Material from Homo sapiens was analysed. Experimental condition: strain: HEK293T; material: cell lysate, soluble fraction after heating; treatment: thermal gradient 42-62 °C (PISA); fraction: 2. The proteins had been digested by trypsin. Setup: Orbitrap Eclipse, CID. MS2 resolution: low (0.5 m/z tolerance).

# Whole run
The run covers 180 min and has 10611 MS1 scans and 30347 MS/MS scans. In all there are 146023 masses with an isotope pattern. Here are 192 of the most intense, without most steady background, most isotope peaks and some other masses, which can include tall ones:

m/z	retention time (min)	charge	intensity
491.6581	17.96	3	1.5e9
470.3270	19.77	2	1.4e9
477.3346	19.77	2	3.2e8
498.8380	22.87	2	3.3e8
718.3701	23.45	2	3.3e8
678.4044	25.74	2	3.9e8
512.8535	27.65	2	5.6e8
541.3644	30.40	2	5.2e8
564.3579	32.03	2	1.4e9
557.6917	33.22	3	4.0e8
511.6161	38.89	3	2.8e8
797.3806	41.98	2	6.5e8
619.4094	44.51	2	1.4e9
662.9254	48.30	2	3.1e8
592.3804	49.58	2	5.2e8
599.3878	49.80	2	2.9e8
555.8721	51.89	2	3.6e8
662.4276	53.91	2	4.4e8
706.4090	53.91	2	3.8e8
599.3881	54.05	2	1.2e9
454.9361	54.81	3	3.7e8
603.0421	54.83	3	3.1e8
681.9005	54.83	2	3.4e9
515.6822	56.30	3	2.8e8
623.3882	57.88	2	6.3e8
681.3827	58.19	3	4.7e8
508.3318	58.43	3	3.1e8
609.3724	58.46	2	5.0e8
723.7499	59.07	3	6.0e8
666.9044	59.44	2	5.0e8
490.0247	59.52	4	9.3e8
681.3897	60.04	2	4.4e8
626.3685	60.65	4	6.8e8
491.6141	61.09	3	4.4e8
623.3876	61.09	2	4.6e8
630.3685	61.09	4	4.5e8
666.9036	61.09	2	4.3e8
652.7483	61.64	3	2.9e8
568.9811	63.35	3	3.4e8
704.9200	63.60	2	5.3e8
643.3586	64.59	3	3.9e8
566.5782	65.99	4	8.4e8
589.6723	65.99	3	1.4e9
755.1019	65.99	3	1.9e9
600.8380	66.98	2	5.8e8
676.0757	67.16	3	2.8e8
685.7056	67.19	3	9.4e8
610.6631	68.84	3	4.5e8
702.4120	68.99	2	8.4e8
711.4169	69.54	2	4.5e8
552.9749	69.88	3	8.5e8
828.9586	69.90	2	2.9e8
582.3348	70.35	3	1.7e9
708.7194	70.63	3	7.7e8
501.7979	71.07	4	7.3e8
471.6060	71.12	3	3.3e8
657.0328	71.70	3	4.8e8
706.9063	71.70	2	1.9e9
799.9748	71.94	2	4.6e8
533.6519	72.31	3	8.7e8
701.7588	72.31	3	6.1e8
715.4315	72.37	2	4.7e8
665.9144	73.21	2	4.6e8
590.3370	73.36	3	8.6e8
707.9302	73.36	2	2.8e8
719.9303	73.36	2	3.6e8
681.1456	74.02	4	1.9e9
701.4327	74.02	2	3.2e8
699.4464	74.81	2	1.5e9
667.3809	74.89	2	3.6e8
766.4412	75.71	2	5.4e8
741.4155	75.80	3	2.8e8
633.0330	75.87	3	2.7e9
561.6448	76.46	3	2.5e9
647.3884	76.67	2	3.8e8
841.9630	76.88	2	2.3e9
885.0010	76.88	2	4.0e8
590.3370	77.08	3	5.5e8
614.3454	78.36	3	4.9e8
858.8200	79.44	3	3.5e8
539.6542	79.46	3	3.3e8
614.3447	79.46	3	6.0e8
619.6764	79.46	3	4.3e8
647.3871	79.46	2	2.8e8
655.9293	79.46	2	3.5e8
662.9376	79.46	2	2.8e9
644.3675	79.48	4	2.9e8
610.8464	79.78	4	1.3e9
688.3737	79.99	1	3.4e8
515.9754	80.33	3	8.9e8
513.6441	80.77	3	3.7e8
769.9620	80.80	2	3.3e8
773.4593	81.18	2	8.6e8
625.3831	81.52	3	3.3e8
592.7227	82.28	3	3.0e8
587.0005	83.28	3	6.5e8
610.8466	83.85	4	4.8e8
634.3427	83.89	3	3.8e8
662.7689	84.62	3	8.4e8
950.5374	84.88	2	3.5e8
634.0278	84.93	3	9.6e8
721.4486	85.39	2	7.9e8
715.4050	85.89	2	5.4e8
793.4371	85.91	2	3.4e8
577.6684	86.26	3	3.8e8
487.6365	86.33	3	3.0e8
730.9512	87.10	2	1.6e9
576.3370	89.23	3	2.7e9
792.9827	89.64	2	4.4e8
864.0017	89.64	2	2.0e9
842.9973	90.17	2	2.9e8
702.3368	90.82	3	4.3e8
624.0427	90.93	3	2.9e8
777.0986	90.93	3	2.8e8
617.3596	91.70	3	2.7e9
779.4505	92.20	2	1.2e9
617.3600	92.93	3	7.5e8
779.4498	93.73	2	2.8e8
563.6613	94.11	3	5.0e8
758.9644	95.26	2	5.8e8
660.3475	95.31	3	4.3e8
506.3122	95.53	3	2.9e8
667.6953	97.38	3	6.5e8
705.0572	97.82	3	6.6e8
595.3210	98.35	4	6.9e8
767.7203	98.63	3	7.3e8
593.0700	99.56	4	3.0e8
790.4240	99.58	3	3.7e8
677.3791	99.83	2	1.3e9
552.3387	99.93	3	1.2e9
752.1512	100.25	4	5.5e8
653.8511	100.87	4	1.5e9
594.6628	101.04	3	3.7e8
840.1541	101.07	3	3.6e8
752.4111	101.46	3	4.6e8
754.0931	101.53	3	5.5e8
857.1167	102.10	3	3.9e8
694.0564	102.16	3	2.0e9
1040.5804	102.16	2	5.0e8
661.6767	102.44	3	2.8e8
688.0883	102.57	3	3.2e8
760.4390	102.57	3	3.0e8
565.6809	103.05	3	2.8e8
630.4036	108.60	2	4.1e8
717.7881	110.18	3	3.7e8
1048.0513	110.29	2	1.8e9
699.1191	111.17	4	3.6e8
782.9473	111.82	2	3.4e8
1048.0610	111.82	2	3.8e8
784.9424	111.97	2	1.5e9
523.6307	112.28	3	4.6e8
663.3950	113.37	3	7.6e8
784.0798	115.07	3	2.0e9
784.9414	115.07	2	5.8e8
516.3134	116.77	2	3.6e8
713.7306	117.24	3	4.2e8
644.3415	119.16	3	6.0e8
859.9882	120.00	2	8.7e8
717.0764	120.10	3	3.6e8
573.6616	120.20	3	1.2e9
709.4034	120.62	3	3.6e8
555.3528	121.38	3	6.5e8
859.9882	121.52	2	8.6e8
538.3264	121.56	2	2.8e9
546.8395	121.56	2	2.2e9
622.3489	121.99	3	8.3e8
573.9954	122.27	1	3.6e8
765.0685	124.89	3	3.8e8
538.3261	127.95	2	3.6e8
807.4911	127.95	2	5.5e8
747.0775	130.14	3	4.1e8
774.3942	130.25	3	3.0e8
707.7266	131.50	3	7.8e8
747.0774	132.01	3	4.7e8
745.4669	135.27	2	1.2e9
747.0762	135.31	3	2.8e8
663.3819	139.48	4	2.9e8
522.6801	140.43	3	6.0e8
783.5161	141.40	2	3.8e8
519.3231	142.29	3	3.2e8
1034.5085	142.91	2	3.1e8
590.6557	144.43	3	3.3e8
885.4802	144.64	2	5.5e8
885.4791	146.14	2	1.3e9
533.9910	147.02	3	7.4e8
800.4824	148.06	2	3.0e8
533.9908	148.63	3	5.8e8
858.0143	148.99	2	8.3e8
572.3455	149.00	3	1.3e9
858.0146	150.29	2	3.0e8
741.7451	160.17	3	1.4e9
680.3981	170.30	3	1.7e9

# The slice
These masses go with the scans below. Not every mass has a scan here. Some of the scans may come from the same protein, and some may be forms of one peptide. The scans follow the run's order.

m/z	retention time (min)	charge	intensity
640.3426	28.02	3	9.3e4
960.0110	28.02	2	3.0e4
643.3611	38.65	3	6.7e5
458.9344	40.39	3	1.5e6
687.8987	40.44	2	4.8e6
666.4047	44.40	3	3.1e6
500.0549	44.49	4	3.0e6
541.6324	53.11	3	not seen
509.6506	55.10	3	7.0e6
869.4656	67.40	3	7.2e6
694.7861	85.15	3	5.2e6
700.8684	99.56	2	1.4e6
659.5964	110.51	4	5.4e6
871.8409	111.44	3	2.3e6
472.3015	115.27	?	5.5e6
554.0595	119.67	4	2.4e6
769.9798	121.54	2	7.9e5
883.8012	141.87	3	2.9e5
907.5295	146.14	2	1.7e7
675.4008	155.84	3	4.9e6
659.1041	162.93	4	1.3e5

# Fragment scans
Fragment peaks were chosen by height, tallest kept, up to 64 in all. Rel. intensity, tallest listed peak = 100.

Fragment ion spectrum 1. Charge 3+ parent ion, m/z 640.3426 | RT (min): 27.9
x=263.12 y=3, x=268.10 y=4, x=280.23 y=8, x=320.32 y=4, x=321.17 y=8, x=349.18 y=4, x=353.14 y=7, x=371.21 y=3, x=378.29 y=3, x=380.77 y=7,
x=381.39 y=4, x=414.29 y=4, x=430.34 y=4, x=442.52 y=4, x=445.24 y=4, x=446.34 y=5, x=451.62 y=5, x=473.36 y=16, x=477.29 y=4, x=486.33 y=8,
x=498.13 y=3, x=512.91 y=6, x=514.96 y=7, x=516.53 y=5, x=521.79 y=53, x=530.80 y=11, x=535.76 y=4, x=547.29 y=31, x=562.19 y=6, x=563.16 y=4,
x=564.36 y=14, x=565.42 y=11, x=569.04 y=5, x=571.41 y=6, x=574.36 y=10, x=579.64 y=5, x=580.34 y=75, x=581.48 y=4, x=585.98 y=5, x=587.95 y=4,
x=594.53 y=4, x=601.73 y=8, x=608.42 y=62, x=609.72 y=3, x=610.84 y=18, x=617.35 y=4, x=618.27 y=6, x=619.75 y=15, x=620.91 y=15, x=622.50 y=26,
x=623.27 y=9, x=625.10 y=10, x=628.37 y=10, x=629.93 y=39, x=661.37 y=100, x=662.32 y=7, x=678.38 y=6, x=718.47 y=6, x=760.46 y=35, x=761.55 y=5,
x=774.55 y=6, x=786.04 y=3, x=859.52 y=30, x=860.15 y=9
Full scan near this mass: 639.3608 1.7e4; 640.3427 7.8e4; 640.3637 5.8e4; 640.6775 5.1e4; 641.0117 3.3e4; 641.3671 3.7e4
Interpretation: (tmtpro)-PATSGPSSAVVPNTSSR (confidence 90%)
Assignments: y3 = 349.18, y8^2 = 430.34, b2 = 473.36, b8-H2O^2 = 486.33, b9-H2O^2 = 521.79, b9^2 = 530.80, y5-NH3 = 547.29, y5 = 564.36, b3 = 574.36, b10^2 = 580.34, b11-H2O^2 or y13-H2O^2 = 620.91, y13^2 or b11^2 = 629.93, y6 = 661.37, y6 isotope = 662.32, b5 = 718.47, y7 = 760.46, y7 isotope = 761.55, y8 = 859.52

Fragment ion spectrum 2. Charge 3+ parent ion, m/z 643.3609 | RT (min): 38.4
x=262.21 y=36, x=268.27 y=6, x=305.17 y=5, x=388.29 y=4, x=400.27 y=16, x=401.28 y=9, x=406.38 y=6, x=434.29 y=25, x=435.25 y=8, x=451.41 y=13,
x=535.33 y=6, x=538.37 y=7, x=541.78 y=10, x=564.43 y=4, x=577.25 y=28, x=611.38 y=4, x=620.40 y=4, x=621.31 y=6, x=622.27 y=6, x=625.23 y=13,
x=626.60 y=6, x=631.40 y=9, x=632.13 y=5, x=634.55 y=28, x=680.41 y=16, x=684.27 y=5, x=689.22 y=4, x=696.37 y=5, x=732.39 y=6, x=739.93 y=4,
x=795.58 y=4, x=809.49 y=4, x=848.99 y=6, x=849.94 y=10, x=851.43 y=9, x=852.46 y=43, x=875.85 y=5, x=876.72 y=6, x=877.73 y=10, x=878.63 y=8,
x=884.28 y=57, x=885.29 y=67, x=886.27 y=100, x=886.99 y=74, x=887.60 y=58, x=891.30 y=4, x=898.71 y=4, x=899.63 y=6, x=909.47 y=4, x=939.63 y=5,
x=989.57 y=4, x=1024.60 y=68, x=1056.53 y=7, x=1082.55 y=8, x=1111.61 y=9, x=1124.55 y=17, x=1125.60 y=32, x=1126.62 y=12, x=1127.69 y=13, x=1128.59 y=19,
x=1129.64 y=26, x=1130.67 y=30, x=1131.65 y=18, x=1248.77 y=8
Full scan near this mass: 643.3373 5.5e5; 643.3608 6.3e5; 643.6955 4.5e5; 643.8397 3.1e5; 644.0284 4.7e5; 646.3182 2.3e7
Interpretation: (tmtpro)-C(cam)SQPLVGMSGK(tmtpro)R (confidence 90%)
From: Myotubularin (MTM1, Q13496)
Assignments: y9^2 = 625.23, b3 = 680.41, y10^2 = 689.22, y11^2 = 732.39, b11^2 = 877.73, y6 = 939.63, b6 = 989.57, y9 = 1248.77

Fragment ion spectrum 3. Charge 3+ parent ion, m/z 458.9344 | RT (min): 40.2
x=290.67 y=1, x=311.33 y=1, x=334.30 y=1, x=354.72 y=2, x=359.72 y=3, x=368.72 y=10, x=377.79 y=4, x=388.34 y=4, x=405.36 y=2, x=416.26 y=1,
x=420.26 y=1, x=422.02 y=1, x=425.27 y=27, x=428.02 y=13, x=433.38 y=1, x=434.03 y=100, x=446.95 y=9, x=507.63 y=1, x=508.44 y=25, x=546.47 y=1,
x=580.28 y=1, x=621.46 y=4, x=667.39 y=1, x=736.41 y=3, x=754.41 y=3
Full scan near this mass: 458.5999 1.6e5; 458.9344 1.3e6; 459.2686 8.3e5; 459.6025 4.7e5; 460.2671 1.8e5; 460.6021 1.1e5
Interpretation: (tmtpro)-AGM(ox)SSLK(tmtpro)G (confidence 90%)
From: T-complex protein 1 subunit zeta (CCT6A, P40227)
Assignments: b5-H2O^2 = 368.72, b5^2 = 377.79, b6-H2O^2 = 425.27, b6^2 = 434.03, y2 = 508.44, y3 = 621.46, b4 = 667.39, b5-H2O = 736.41, b5 = 754.41

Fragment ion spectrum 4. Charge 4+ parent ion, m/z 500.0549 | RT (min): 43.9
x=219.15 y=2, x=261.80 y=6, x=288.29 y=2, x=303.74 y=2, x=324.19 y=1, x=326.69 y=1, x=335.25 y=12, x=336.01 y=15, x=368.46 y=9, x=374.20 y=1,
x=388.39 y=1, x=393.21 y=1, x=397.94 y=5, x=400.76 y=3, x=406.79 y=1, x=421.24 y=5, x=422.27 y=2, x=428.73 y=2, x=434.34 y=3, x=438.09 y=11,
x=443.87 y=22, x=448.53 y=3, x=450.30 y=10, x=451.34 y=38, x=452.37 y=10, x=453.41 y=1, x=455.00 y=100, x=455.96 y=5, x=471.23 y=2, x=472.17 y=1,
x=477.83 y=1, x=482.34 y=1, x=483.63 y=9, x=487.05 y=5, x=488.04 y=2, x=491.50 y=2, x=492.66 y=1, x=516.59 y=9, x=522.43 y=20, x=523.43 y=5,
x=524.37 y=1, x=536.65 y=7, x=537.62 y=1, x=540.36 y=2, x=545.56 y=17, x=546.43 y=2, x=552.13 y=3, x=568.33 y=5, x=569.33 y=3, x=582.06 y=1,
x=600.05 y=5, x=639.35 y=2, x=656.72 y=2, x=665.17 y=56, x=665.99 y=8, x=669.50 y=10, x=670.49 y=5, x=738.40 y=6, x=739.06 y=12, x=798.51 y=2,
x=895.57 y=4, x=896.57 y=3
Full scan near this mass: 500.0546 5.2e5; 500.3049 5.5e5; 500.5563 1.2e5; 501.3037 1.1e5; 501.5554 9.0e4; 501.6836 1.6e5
Interpretation: (tmtpro)-GK(tmtpro)NPPPEFAK(tmtpro) (confidence 99%)
From: Importin subunit alpha-7 (KPNA6, O60684)
Assignments: y2^2 = 261.80, y3^2 = 335.25, b2^2 = 397.94, y1-NH3 = 434.34, y5^2 = 448.53, y1 = 451.34, y1 isotope = 452.37, b3^2 = 455.00, y2 = 522.43, y2 isotope = 523.43, y7^2 = 545.56, b5^2 = 552.13, b7^2 = 665.17, y3 = 669.50, y3 isotope = 670.49, b8^2 = 738.40, y5 = 895.57

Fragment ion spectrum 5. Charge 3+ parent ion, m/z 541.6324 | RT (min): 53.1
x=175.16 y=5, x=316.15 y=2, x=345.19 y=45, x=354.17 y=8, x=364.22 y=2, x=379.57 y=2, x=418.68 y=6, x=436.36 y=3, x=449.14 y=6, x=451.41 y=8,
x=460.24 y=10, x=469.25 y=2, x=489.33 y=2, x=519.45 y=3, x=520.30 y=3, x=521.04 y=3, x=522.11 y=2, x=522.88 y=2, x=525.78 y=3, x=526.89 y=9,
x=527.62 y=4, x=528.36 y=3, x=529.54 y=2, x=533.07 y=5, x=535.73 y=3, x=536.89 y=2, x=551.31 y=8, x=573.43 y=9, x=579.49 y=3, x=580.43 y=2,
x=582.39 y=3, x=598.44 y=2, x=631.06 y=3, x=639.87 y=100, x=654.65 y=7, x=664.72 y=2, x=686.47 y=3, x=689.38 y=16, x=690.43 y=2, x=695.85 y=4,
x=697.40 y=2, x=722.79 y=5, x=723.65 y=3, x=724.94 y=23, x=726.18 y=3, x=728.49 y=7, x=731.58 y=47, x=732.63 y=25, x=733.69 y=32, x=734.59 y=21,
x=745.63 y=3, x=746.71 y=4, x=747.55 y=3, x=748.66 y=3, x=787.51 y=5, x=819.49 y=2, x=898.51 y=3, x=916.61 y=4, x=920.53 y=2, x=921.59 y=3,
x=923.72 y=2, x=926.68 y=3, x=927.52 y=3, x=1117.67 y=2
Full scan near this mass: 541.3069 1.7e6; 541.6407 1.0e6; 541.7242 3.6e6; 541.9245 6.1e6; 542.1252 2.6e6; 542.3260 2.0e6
Interpretation: (tmtpro)-MDRETLIDVAR (confidence 99%)
From: T-complex protein 1 subunit zeta (CCT6A, P40227)
Assignments: y1 = 175.16, y3 = 345.19, b3^2 = 354.17, b1 = 436.36, y4 = 460.24, b5^2 = 469.25, b6^2 = 525.78, b2 = 551.31, y5 or b7-H2O^2 = 573.43, b7^2 = 582.39, b8^2 = 639.87, y6 = 686.47, b9^2 or b3-H2O = 689.38, b10^2 = 724.94, y7 = 787.51, b4-NH3 = 819.49, y8-H2O = 898.51, y8 = 916.61, b5-NH3 = 920.53

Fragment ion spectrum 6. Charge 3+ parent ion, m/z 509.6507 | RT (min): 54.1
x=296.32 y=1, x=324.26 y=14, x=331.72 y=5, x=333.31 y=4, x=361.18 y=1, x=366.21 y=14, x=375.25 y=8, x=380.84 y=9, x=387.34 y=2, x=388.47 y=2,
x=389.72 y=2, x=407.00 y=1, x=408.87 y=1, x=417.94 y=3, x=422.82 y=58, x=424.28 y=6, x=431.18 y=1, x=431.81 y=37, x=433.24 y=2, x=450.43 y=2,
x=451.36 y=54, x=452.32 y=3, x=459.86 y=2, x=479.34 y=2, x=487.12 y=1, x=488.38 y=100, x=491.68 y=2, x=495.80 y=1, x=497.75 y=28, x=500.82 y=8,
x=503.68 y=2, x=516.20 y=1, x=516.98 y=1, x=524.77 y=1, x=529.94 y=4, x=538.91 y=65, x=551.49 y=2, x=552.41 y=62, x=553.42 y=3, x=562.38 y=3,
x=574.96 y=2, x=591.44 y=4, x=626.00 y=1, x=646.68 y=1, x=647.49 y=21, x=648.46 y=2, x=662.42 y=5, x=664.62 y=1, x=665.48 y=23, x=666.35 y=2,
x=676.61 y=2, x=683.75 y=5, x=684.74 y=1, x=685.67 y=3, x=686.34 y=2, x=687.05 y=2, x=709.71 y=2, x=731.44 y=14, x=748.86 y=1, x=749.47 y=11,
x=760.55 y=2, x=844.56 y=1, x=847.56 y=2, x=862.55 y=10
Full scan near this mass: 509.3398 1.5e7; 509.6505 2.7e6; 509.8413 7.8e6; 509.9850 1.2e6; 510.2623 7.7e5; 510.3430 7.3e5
Interpretation: (tmtpro)-SQAASILTK(tmtpro) (confidence 99%)
From: Structural maintenance of chromosomes protein 2 (SMC2, O95347)
Assignments: b4^2 = 331.72, y3^2 = 333.31, b5-H2O^2 = 366.21, b5^2 = 375.25, y4-H2O^2 = 380.84, b6-H2O^2 = 422.82, y5-H2O^2 = 424.28, b6^2 = 431.81, y1 = 451.36, y1 isotope = 452.32, b7-H2O^2 = 479.34, b7^2 = 488.38, b8-H2O^2 = 529.94, b8^2 = 538.91, y2 = 552.41, y2 isotope = 553.42, b3 = 591.44, y3-H2O = 647.49, b4 = 662.42, y3 = 665.48, y3 isotope = 666.35, b5-H2O = 731.44, b5 = 749.47, y4-H2O = 760.55, b6 = 862.55

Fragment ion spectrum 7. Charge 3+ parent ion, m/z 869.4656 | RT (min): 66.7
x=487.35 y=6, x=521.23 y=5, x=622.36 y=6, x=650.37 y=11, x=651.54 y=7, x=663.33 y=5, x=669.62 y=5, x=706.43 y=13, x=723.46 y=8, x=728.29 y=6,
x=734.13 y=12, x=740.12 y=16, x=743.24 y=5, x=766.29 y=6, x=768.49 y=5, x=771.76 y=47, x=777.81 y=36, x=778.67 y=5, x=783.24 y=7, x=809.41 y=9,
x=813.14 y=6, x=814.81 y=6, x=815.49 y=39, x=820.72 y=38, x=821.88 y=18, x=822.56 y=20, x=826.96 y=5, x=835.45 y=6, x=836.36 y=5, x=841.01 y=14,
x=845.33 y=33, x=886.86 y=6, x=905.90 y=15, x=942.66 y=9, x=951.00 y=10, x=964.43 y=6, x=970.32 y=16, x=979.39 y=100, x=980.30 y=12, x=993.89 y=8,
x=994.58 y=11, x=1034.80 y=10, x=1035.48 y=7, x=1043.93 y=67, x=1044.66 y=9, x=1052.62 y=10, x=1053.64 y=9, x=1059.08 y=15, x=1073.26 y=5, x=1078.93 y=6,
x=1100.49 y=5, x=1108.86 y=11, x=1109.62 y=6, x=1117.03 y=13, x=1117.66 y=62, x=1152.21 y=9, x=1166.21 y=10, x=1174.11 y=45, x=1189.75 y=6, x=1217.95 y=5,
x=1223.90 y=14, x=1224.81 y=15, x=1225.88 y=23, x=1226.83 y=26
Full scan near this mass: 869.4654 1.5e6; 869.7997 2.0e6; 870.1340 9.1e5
Interpretation: YPLFEGQETGK(tmtpro)K(tmtpro)ETIEE (confidence 99%)
From: Glycine--tRNA ligase (GARS1, P41250)
Assignments: b4 = 521.23, b5 = 650.37, b13^3 = 706.43, y8^2 = 771.76, b11^2 or b15^3 = 777.81, y16^3 = 815.49, b16^3 = 820.72, b7 = 835.45, y11^2 = 951.00, b8 = 964.43, y12^2 = 979.39, y13^2 = 1043.93, y6 = 1052.62, b13^2 = 1059.08, y14^2 = 1117.03, y15^2 = 1174.11

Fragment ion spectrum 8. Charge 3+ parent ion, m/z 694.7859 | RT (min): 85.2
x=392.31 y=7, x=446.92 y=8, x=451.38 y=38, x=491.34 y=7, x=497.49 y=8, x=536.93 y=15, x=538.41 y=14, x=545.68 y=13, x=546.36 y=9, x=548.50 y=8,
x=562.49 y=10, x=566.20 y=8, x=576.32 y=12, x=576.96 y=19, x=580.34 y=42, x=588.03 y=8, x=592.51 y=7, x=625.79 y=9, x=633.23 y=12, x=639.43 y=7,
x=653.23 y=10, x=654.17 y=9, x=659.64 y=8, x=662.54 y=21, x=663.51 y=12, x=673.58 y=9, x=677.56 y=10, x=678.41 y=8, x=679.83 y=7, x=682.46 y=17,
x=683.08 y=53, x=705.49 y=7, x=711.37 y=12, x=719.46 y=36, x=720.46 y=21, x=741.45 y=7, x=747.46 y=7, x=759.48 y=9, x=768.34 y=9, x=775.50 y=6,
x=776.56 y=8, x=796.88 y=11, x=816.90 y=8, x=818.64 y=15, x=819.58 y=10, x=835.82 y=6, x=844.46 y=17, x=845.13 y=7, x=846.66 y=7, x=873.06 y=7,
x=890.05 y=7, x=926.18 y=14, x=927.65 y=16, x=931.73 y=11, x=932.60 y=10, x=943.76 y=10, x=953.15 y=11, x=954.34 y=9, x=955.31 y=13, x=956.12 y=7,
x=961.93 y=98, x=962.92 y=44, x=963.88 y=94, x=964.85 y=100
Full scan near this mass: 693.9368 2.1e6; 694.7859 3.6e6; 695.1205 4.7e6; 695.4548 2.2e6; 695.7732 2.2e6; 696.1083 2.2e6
Interpretation: (tmtpro)-SVTLLIK(tmtpro)GPNK(tmtpro) (confidence 99%)
From: T-complex protein 1 subunit zeta (CCT6A, P40227)
Assignments: b1 = 392.31, y1 = 451.38, b2 = 491.34, y5^2 = 576.32, b3 = 592.51, y6^2 = 633.23, y3 = 662.54, y3 isotope = 663.51, b7^2 = 682.46, b4 = 705.49, b8^2 = 711.37, y4 = 719.46, y4 isotope = 720.46, b9^2 = 759.48, y9^2 = 796.88, b5 = 818.64, b5 isotope = 819.58, b6 = 931.73

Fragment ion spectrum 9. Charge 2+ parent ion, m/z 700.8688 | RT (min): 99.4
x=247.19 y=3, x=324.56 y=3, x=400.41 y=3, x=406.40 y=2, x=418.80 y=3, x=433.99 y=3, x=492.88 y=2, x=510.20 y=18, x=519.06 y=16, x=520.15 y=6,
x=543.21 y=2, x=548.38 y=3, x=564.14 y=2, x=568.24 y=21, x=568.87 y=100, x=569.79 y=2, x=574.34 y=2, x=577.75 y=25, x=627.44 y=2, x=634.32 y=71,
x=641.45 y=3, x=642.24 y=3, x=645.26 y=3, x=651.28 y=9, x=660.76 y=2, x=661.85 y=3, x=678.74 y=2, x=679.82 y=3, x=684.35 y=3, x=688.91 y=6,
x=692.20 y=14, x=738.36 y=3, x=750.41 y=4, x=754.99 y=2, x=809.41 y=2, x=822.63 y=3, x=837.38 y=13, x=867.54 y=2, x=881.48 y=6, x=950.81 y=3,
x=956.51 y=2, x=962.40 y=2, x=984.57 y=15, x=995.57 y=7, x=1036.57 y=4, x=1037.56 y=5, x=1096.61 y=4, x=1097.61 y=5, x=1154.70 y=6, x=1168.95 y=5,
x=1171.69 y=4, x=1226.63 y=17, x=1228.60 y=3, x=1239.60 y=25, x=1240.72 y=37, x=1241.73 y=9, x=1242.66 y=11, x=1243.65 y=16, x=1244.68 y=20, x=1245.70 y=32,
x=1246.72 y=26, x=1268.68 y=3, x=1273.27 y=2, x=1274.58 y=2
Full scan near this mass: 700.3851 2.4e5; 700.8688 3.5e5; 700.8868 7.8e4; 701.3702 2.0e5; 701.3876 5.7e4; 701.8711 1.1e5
Interpretation: (tmtpro)-TNMWFLER (confidence 99%)
From: C2 calcium-dependent domain-containing protein 4C (C2CD4C, Q8TF44)
Assignments: b1 = 406.40, b3-NH3 = 634.32, b3 = 651.28, precursor-H2O^2 = 692.20, y5 = 750.41, a4 = 809.41, b4 = 837.38, y6 = 881.48, a5 = 956.51, b5 = 984.57, y7 = 995.57, b6 = 1097.61, b7 = 1226.63

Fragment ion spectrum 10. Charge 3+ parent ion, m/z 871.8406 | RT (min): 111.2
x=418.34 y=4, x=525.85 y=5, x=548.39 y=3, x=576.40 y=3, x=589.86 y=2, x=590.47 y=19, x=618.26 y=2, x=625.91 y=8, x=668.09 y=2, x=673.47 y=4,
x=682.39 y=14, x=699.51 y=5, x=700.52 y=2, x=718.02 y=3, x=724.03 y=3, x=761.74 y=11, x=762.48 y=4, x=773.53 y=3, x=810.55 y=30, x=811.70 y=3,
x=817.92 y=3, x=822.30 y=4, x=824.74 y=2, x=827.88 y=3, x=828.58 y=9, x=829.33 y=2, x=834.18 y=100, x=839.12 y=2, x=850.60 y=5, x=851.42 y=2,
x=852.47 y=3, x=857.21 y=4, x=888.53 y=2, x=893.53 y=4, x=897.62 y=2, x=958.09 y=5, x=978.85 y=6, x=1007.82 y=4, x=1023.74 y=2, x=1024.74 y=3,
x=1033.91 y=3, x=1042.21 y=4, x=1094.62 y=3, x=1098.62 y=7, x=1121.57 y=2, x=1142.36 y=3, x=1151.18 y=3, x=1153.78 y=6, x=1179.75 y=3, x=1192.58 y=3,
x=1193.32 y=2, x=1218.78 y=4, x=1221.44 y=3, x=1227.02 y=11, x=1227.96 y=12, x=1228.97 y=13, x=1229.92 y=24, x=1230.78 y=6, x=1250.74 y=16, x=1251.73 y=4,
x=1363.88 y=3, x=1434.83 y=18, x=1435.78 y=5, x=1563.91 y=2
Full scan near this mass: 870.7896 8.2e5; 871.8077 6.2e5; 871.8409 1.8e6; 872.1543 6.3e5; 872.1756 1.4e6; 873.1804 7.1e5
Interpretation: (tmtpro)-LLSK(tmtpro)EPSPPIDEVINTPR (confidence 99%)
From: Importin subunit alpha-7 (KPNA6, O60684)
Assignments: b1 = 418.34, a3 or b5^2 = 590.47, y11^2 = 625.91, y6-NH3 or b7^2 = 682.39, y6 = 699.51, y6 isotope = 700.52, y13^2 = 718.02, y7-H2O = 810.55, y7-H2O isotope = 811.70, y7 = 828.58, b11^2 = 893.53, b12^2 = 958.09, b13^2 = 1007.82, y16^2 = 1042.21, y17^2 = 1098.62, y10 = 1153.78, b5 = 1179.75, y11 = 1250.74, y11 isotope = 1251.73, b7 = 1363.88, y13 = 1434.83, y13 isotope = 1435.78, y14 = 1563.91

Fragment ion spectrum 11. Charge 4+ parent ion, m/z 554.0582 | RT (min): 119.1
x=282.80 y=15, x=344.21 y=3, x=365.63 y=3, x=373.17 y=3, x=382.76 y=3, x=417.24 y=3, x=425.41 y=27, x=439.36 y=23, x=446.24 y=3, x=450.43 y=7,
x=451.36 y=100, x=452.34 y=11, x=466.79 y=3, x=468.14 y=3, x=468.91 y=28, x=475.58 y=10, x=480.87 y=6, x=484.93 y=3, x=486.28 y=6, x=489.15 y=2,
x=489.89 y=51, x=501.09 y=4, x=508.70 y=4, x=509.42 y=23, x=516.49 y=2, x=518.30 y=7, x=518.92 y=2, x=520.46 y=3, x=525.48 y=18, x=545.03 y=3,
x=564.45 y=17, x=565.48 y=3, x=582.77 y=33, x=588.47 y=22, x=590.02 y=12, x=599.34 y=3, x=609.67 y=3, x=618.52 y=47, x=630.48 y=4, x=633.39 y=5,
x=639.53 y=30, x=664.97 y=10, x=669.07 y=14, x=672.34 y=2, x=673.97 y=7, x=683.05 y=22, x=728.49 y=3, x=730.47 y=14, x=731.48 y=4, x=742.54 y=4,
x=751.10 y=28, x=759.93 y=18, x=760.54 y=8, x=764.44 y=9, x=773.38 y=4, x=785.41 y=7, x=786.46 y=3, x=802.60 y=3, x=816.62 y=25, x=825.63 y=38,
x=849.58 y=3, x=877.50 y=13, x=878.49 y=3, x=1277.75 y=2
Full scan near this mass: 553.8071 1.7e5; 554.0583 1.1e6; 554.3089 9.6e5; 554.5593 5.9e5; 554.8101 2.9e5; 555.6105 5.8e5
Interpretation: (tmtpro)-VTN(-nh3)GAFTGEISPGMIK(tmtpro) (confidence 70%)
From: Triosephosphate isomerase (TPI1, P60174), if the peptide is right
Assignments: y2^2 = 282.80, y5^2 = 425.41, b6^2 = 439.36, y1 = 451.36, y1 isotope = 452.34, y6^2 = 468.91, b7^2 = 489.89, b8-H2O^2 = 509.42, b8^2 = 518.30, y7^2 = 525.48, y2 = 564.45, y2 isotope = 565.48, b9^2 = 582.77, y8^2 = 590.02, y9^2 = 618.52, b10-H2O^2 = 630.48, b10^2 = 639.53, y10^2 = 669.07, b11-H2O^2 = 673.97, b11^2 = 683.05, b5 = 730.47, y11^2 = 742.54, b13-H2O^2 = 751.10, b13^2 = 759.93, b14-H2O^2 = 816.62, b14^2 = 825.63, y5 = 849.58, b6 = 877.50, b6 isotope = 878.49, b10 = 1277.75

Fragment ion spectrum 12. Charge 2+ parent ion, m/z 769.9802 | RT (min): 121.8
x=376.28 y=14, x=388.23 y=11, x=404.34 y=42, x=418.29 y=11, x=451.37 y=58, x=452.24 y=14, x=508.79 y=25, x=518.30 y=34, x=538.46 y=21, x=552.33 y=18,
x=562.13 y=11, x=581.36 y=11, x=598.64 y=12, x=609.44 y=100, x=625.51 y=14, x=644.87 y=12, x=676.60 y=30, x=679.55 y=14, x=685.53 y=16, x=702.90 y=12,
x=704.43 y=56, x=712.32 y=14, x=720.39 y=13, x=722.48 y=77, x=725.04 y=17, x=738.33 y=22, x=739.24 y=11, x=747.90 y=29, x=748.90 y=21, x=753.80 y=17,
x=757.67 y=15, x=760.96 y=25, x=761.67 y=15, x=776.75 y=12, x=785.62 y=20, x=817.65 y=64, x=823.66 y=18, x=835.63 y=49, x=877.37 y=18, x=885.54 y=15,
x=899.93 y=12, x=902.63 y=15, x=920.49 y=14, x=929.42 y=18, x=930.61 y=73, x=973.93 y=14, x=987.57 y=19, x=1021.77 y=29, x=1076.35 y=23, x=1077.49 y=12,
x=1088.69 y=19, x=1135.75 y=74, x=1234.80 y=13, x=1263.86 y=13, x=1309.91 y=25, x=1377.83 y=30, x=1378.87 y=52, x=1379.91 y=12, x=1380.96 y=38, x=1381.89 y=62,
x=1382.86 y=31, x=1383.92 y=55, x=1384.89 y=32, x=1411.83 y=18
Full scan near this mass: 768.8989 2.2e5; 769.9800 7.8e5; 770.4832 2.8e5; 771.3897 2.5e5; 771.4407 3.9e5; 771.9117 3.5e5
Interpretation: (tmtpro)-VNWLLGTK(tmtpro) (confidence 99%)
From: WD repeat-containing protein 53 (WDR53, Q7Z5U6)
Assignments: a1 = 376.28, b1 = 404.34, y5^2 = 418.29, y1 = 451.37, y1 isotope = 452.24, b2 = 518.30, y2 = 552.33, y3 = 609.44, a3 = 676.60, b3 = 704.43, y4 = 722.48, precursor-H2O^2 = 760.96, b4 = 817.65, y5 = 835.63, a5 = 902.63, b5 = 930.61, b6 = 987.57, y6 = 1021.77, b7 = 1088.69, y7 = 1135.75

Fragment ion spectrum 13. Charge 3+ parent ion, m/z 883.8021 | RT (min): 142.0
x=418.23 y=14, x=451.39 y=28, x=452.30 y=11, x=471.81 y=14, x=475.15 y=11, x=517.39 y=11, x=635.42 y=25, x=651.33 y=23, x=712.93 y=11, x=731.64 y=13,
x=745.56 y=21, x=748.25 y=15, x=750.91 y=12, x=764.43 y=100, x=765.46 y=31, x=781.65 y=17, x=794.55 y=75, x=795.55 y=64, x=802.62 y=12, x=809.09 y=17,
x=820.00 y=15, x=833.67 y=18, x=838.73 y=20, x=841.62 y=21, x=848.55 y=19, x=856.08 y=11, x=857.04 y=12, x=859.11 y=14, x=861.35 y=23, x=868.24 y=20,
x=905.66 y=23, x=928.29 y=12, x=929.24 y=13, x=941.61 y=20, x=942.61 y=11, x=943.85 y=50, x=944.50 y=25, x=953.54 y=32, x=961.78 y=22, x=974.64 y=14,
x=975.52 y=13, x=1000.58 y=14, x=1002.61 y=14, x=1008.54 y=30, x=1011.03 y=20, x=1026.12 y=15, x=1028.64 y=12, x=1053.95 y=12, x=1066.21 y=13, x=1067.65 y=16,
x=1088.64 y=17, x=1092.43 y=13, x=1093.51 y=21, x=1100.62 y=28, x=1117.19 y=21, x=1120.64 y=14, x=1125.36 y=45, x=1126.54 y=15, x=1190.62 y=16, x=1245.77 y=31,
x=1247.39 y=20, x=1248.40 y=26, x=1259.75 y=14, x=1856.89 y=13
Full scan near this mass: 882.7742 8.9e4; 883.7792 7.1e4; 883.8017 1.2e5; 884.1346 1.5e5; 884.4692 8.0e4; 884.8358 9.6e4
Interpretation: (tmtpro)-C(cam)SVLPLSQN(deam)QEFM(ox)PFVK(tmtpro) (confidence 50%); or (tmtpro)-C(cam)SVLPLSQ(deam)NQEFM(ox)PFVK(tmtpro) (confidence 40%); or (tmtpro)-C(cam)SVLPLSQNQ(deam)EFM(ox)PFVK(tmtpro) (confidence 5%)
The peaks do not settle the modification site.
From: Glycine--tRNA ligase (GARS1, P41250)
Assignments under the best match: y1 = 451.39, y1 isotope = 452.30, b3 = 651.33, b4 = 764.43, b4 isotope = 765.46, b11^2 = 781.65, y4 = 794.55, y11^2 = 838.73, b5 = 861.35, y5 = 941.61, y5 isotope = 942.61, y13^2 = 943.85, b6 = 974.64, y6 = 1088.64, y16^2 = 1093.51

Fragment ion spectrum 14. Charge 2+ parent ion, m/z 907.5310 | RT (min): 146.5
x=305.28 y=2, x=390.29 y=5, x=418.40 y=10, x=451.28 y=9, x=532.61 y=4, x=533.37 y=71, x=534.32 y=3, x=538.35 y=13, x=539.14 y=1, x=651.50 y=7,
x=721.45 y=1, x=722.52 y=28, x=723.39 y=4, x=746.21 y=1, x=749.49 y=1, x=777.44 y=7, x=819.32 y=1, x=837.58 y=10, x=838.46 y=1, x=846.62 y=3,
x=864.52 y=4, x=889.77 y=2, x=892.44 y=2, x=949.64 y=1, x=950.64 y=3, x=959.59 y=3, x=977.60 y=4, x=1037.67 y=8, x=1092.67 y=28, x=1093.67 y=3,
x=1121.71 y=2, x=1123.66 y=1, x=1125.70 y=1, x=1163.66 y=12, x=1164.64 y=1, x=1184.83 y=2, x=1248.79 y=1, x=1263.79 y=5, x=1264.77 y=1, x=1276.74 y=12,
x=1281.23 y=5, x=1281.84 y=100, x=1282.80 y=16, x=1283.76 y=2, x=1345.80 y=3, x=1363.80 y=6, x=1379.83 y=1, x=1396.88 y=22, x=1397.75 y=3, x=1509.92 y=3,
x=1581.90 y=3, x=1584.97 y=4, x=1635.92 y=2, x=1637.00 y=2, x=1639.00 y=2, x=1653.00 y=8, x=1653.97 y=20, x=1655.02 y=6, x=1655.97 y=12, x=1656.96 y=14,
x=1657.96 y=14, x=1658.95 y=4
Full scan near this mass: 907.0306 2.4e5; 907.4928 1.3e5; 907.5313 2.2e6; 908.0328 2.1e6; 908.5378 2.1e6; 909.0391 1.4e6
Interpretation: (tmtpro)-IDPFSLDALSK(tmtpro) (confidence 99%)
From: T-complex protein 1 subunit zeta (CCT6A, P40227)
Assignments: a1 = 390.29, b1 = 418.40, y1 = 451.28, b2 = 533.37, b2 isotope = 534.32, y2 = 538.35, y3 = 651.50, y4 = 722.52, y4 isotope = 723.39, b4 = 777.44, y5 = 837.58, y5 isotope = 838.46, b5-H2O = 846.62, b5 = 864.52, y6 = 950.64, b6-H2O = 959.59, b6 = 977.60, y7 = 1037.67, b7 = 1092.67, b7 isotope = 1093.67, b8 = 1163.66, b8 isotope = 1164.64, y8 = 1184.83, y9-H2O = 1263.79, b9 = 1276.74, y9 = 1281.84, y9 isotope = 1282.80, b10-H2O = 1345.80, b10 = 1363.80, y10 = 1396.88, y10 isotope = 1397.75

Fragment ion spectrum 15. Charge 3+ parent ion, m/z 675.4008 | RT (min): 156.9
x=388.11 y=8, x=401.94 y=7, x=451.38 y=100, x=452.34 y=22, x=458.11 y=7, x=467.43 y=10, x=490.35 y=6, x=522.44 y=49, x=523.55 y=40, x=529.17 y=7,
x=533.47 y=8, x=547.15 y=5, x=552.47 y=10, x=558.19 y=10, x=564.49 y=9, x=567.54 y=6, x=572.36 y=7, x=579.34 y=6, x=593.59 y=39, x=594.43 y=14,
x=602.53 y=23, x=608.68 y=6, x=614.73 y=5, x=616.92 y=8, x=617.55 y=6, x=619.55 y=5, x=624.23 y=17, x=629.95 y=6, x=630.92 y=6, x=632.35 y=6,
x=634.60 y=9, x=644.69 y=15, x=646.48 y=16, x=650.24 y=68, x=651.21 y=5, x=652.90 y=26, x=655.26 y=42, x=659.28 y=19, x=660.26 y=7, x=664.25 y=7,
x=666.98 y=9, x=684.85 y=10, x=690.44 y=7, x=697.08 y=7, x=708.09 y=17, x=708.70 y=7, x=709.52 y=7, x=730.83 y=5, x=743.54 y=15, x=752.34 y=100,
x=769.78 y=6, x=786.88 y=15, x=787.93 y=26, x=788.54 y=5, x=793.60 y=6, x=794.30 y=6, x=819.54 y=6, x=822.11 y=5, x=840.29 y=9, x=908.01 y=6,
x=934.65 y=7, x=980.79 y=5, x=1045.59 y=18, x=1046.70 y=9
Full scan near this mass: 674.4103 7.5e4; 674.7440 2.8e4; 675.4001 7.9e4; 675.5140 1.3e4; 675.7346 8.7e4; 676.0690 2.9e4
Interpretation: (tmtpro)-QSLGELIGTLN(deam)AAK(tmtpro) (confidence 95%)
From: Triosephosphate isomerase (TPI1, P60174)
Assignments: y1 = 451.38, y1 isotope = 452.34, y7^2 = 490.35, y2 = 522.44, y3 = 593.59, y3 isotope = 594.43, b9^2 = 602.53, b10-H2O^2 = 650.24, b10^2 or y10-H2O^2 = 659.28, b12^2 = 752.34, b5 = 819.54, b7 = 1045.59, b7 isotope = 1046.70

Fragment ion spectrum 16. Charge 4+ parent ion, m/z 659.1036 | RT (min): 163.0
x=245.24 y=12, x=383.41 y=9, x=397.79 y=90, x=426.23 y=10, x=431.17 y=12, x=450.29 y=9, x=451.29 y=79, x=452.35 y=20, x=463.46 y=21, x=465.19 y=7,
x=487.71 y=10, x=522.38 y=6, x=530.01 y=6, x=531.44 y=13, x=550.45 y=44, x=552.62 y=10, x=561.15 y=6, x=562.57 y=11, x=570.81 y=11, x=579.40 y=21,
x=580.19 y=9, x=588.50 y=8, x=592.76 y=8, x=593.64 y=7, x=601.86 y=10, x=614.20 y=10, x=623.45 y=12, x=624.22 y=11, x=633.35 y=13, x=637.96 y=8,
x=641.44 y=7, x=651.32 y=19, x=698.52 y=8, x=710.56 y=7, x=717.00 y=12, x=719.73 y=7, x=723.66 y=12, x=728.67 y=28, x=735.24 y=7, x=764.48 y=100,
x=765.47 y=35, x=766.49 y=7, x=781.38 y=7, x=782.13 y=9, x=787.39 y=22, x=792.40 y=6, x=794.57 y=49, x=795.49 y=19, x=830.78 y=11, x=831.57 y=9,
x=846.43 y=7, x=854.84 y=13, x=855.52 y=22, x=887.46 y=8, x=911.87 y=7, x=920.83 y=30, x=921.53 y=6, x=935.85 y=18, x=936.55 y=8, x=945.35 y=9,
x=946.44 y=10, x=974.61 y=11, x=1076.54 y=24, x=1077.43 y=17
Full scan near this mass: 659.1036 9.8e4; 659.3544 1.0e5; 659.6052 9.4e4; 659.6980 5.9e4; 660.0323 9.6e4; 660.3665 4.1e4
Interpretation: (tmtpro)-C(cam)SVLPLSQN(deam)QEFMPFVK(tmtpro) (confidence 65%); or (tmtpro)-C(cam)SVLPLSQNQ(deam)EFMPFVK(tmtpro) (confidence 20%); or (tmtpro)-C(cam)SVLPLSQ(deam)NQEFMPFVK(tmtpro) (confidence 15%)
The peaks do not settle the modification site.
From: Glycine--tRNA ligase (GARS1, P41250)
Assignments under the best match: y4^2 = 397.79, y1 = 451.29, y1 isotope = 452.35, y5^2 = 463.46, b1 = 465.19, y2 = 550.45, a3 = 623.45, b3-H2O = 633.35, b3 = 651.32, b10^2 = 717.00, b4 = 764.48, b4 isotope = 765.47, b11^2 = 781.38, y4 = 794.57, y4 isotope = 795.49, y11^2 = 830.78, y12^2 = 887.46, b13^2 = 920.83, y13^2 = 935.85, b6 = 974.61

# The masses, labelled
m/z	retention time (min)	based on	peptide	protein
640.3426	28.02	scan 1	(tmtpro)-PATSGPSSAVVPNTSSR	-
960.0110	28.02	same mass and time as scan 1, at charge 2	(tmtpro)-PATSGPSSAVVPNTSSR	-
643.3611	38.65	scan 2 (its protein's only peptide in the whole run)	(tmtpro)-C(cam)SQPLVGMSGK(tmtpro)R	MTM1 (rests on one peptide)
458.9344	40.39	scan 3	(tmtpro)-AGM(ox)SSLK(tmtpro)G	CCT6A
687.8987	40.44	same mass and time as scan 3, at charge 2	(tmtpro)-AGM(ox)SSLK(tmtpro)G	CCT6A
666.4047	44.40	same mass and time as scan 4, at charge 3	(tmtpro)-GK(tmtpro)NPPPEFAK(tmtpro)	KPNA6
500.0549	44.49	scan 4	(tmtpro)-GK(tmtpro)NPPPEFAK(tmtpro)	KPNA6
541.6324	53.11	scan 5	(tmtpro)-MDRETLIDVAR	CCT6A
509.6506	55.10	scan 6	(tmtpro)-SQAASILTK(tmtpro)	SMC2
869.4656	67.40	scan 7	YPLFEGQETGK(tmtpro)K(tmtpro)ETIEE	GARS1
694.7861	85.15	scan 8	(tmtpro)-SVTLLIK(tmtpro)GPNK(tmtpro)	CCT6A
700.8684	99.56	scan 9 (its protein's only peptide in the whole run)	(tmtpro)-TNMWFLER	C2CD4C (rests on one peptide)
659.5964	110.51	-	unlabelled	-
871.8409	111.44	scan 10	(tmtpro)-LLSK(tmtpro)EPSPPIDEVINTPR	KPNA6
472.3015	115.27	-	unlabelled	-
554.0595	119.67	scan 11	(tmtpro)-VTN(-nh3)GAFTGEISPGMIK(tmtpro) (uncertain)	TPI1, if the peptide is right
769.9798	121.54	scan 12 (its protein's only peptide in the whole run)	(tmtpro)-VNWLLGTK(tmtpro)	WDR53 (rests on one peptide)
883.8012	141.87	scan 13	(tmtpro)-C(cam)SVLPLSQN(deam)QEFM(ox)PFVK(tmtpro) (site uncertain)	GARS1
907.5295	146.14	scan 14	(tmtpro)-IDPFSLDALSK(tmtpro)	CCT6A
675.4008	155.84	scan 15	(tmtpro)-QSLGELIGTLN(deam)AAK(tmtpro)	TPI1
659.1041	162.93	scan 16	(tmtpro)-C(cam)SVLPLSQN(deam)QEFMPFVK(tmtpro) (site uncertain)	GARS1

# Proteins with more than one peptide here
- Scans 3, 5, 8 and 14: 4 peptides of T-complex protein 1 subunit zeta (CCT6A, P40227). These scans cover residues 143-153, 297-307, 371-381 and 524-531 of its 531 residues.
- Scans 4 and 10: 2 peptides of Importin subunit alpha-7 (KPNA6, O60684). These scans cover residues 107-124 and 240-249 of its 536 residues.
- Scans 7, 13 and 16: 2 peptides of Glycine--tRNA ligase (GARS1, P41250). These scans cover residues 616-632 and 723-739 of its 739 residues.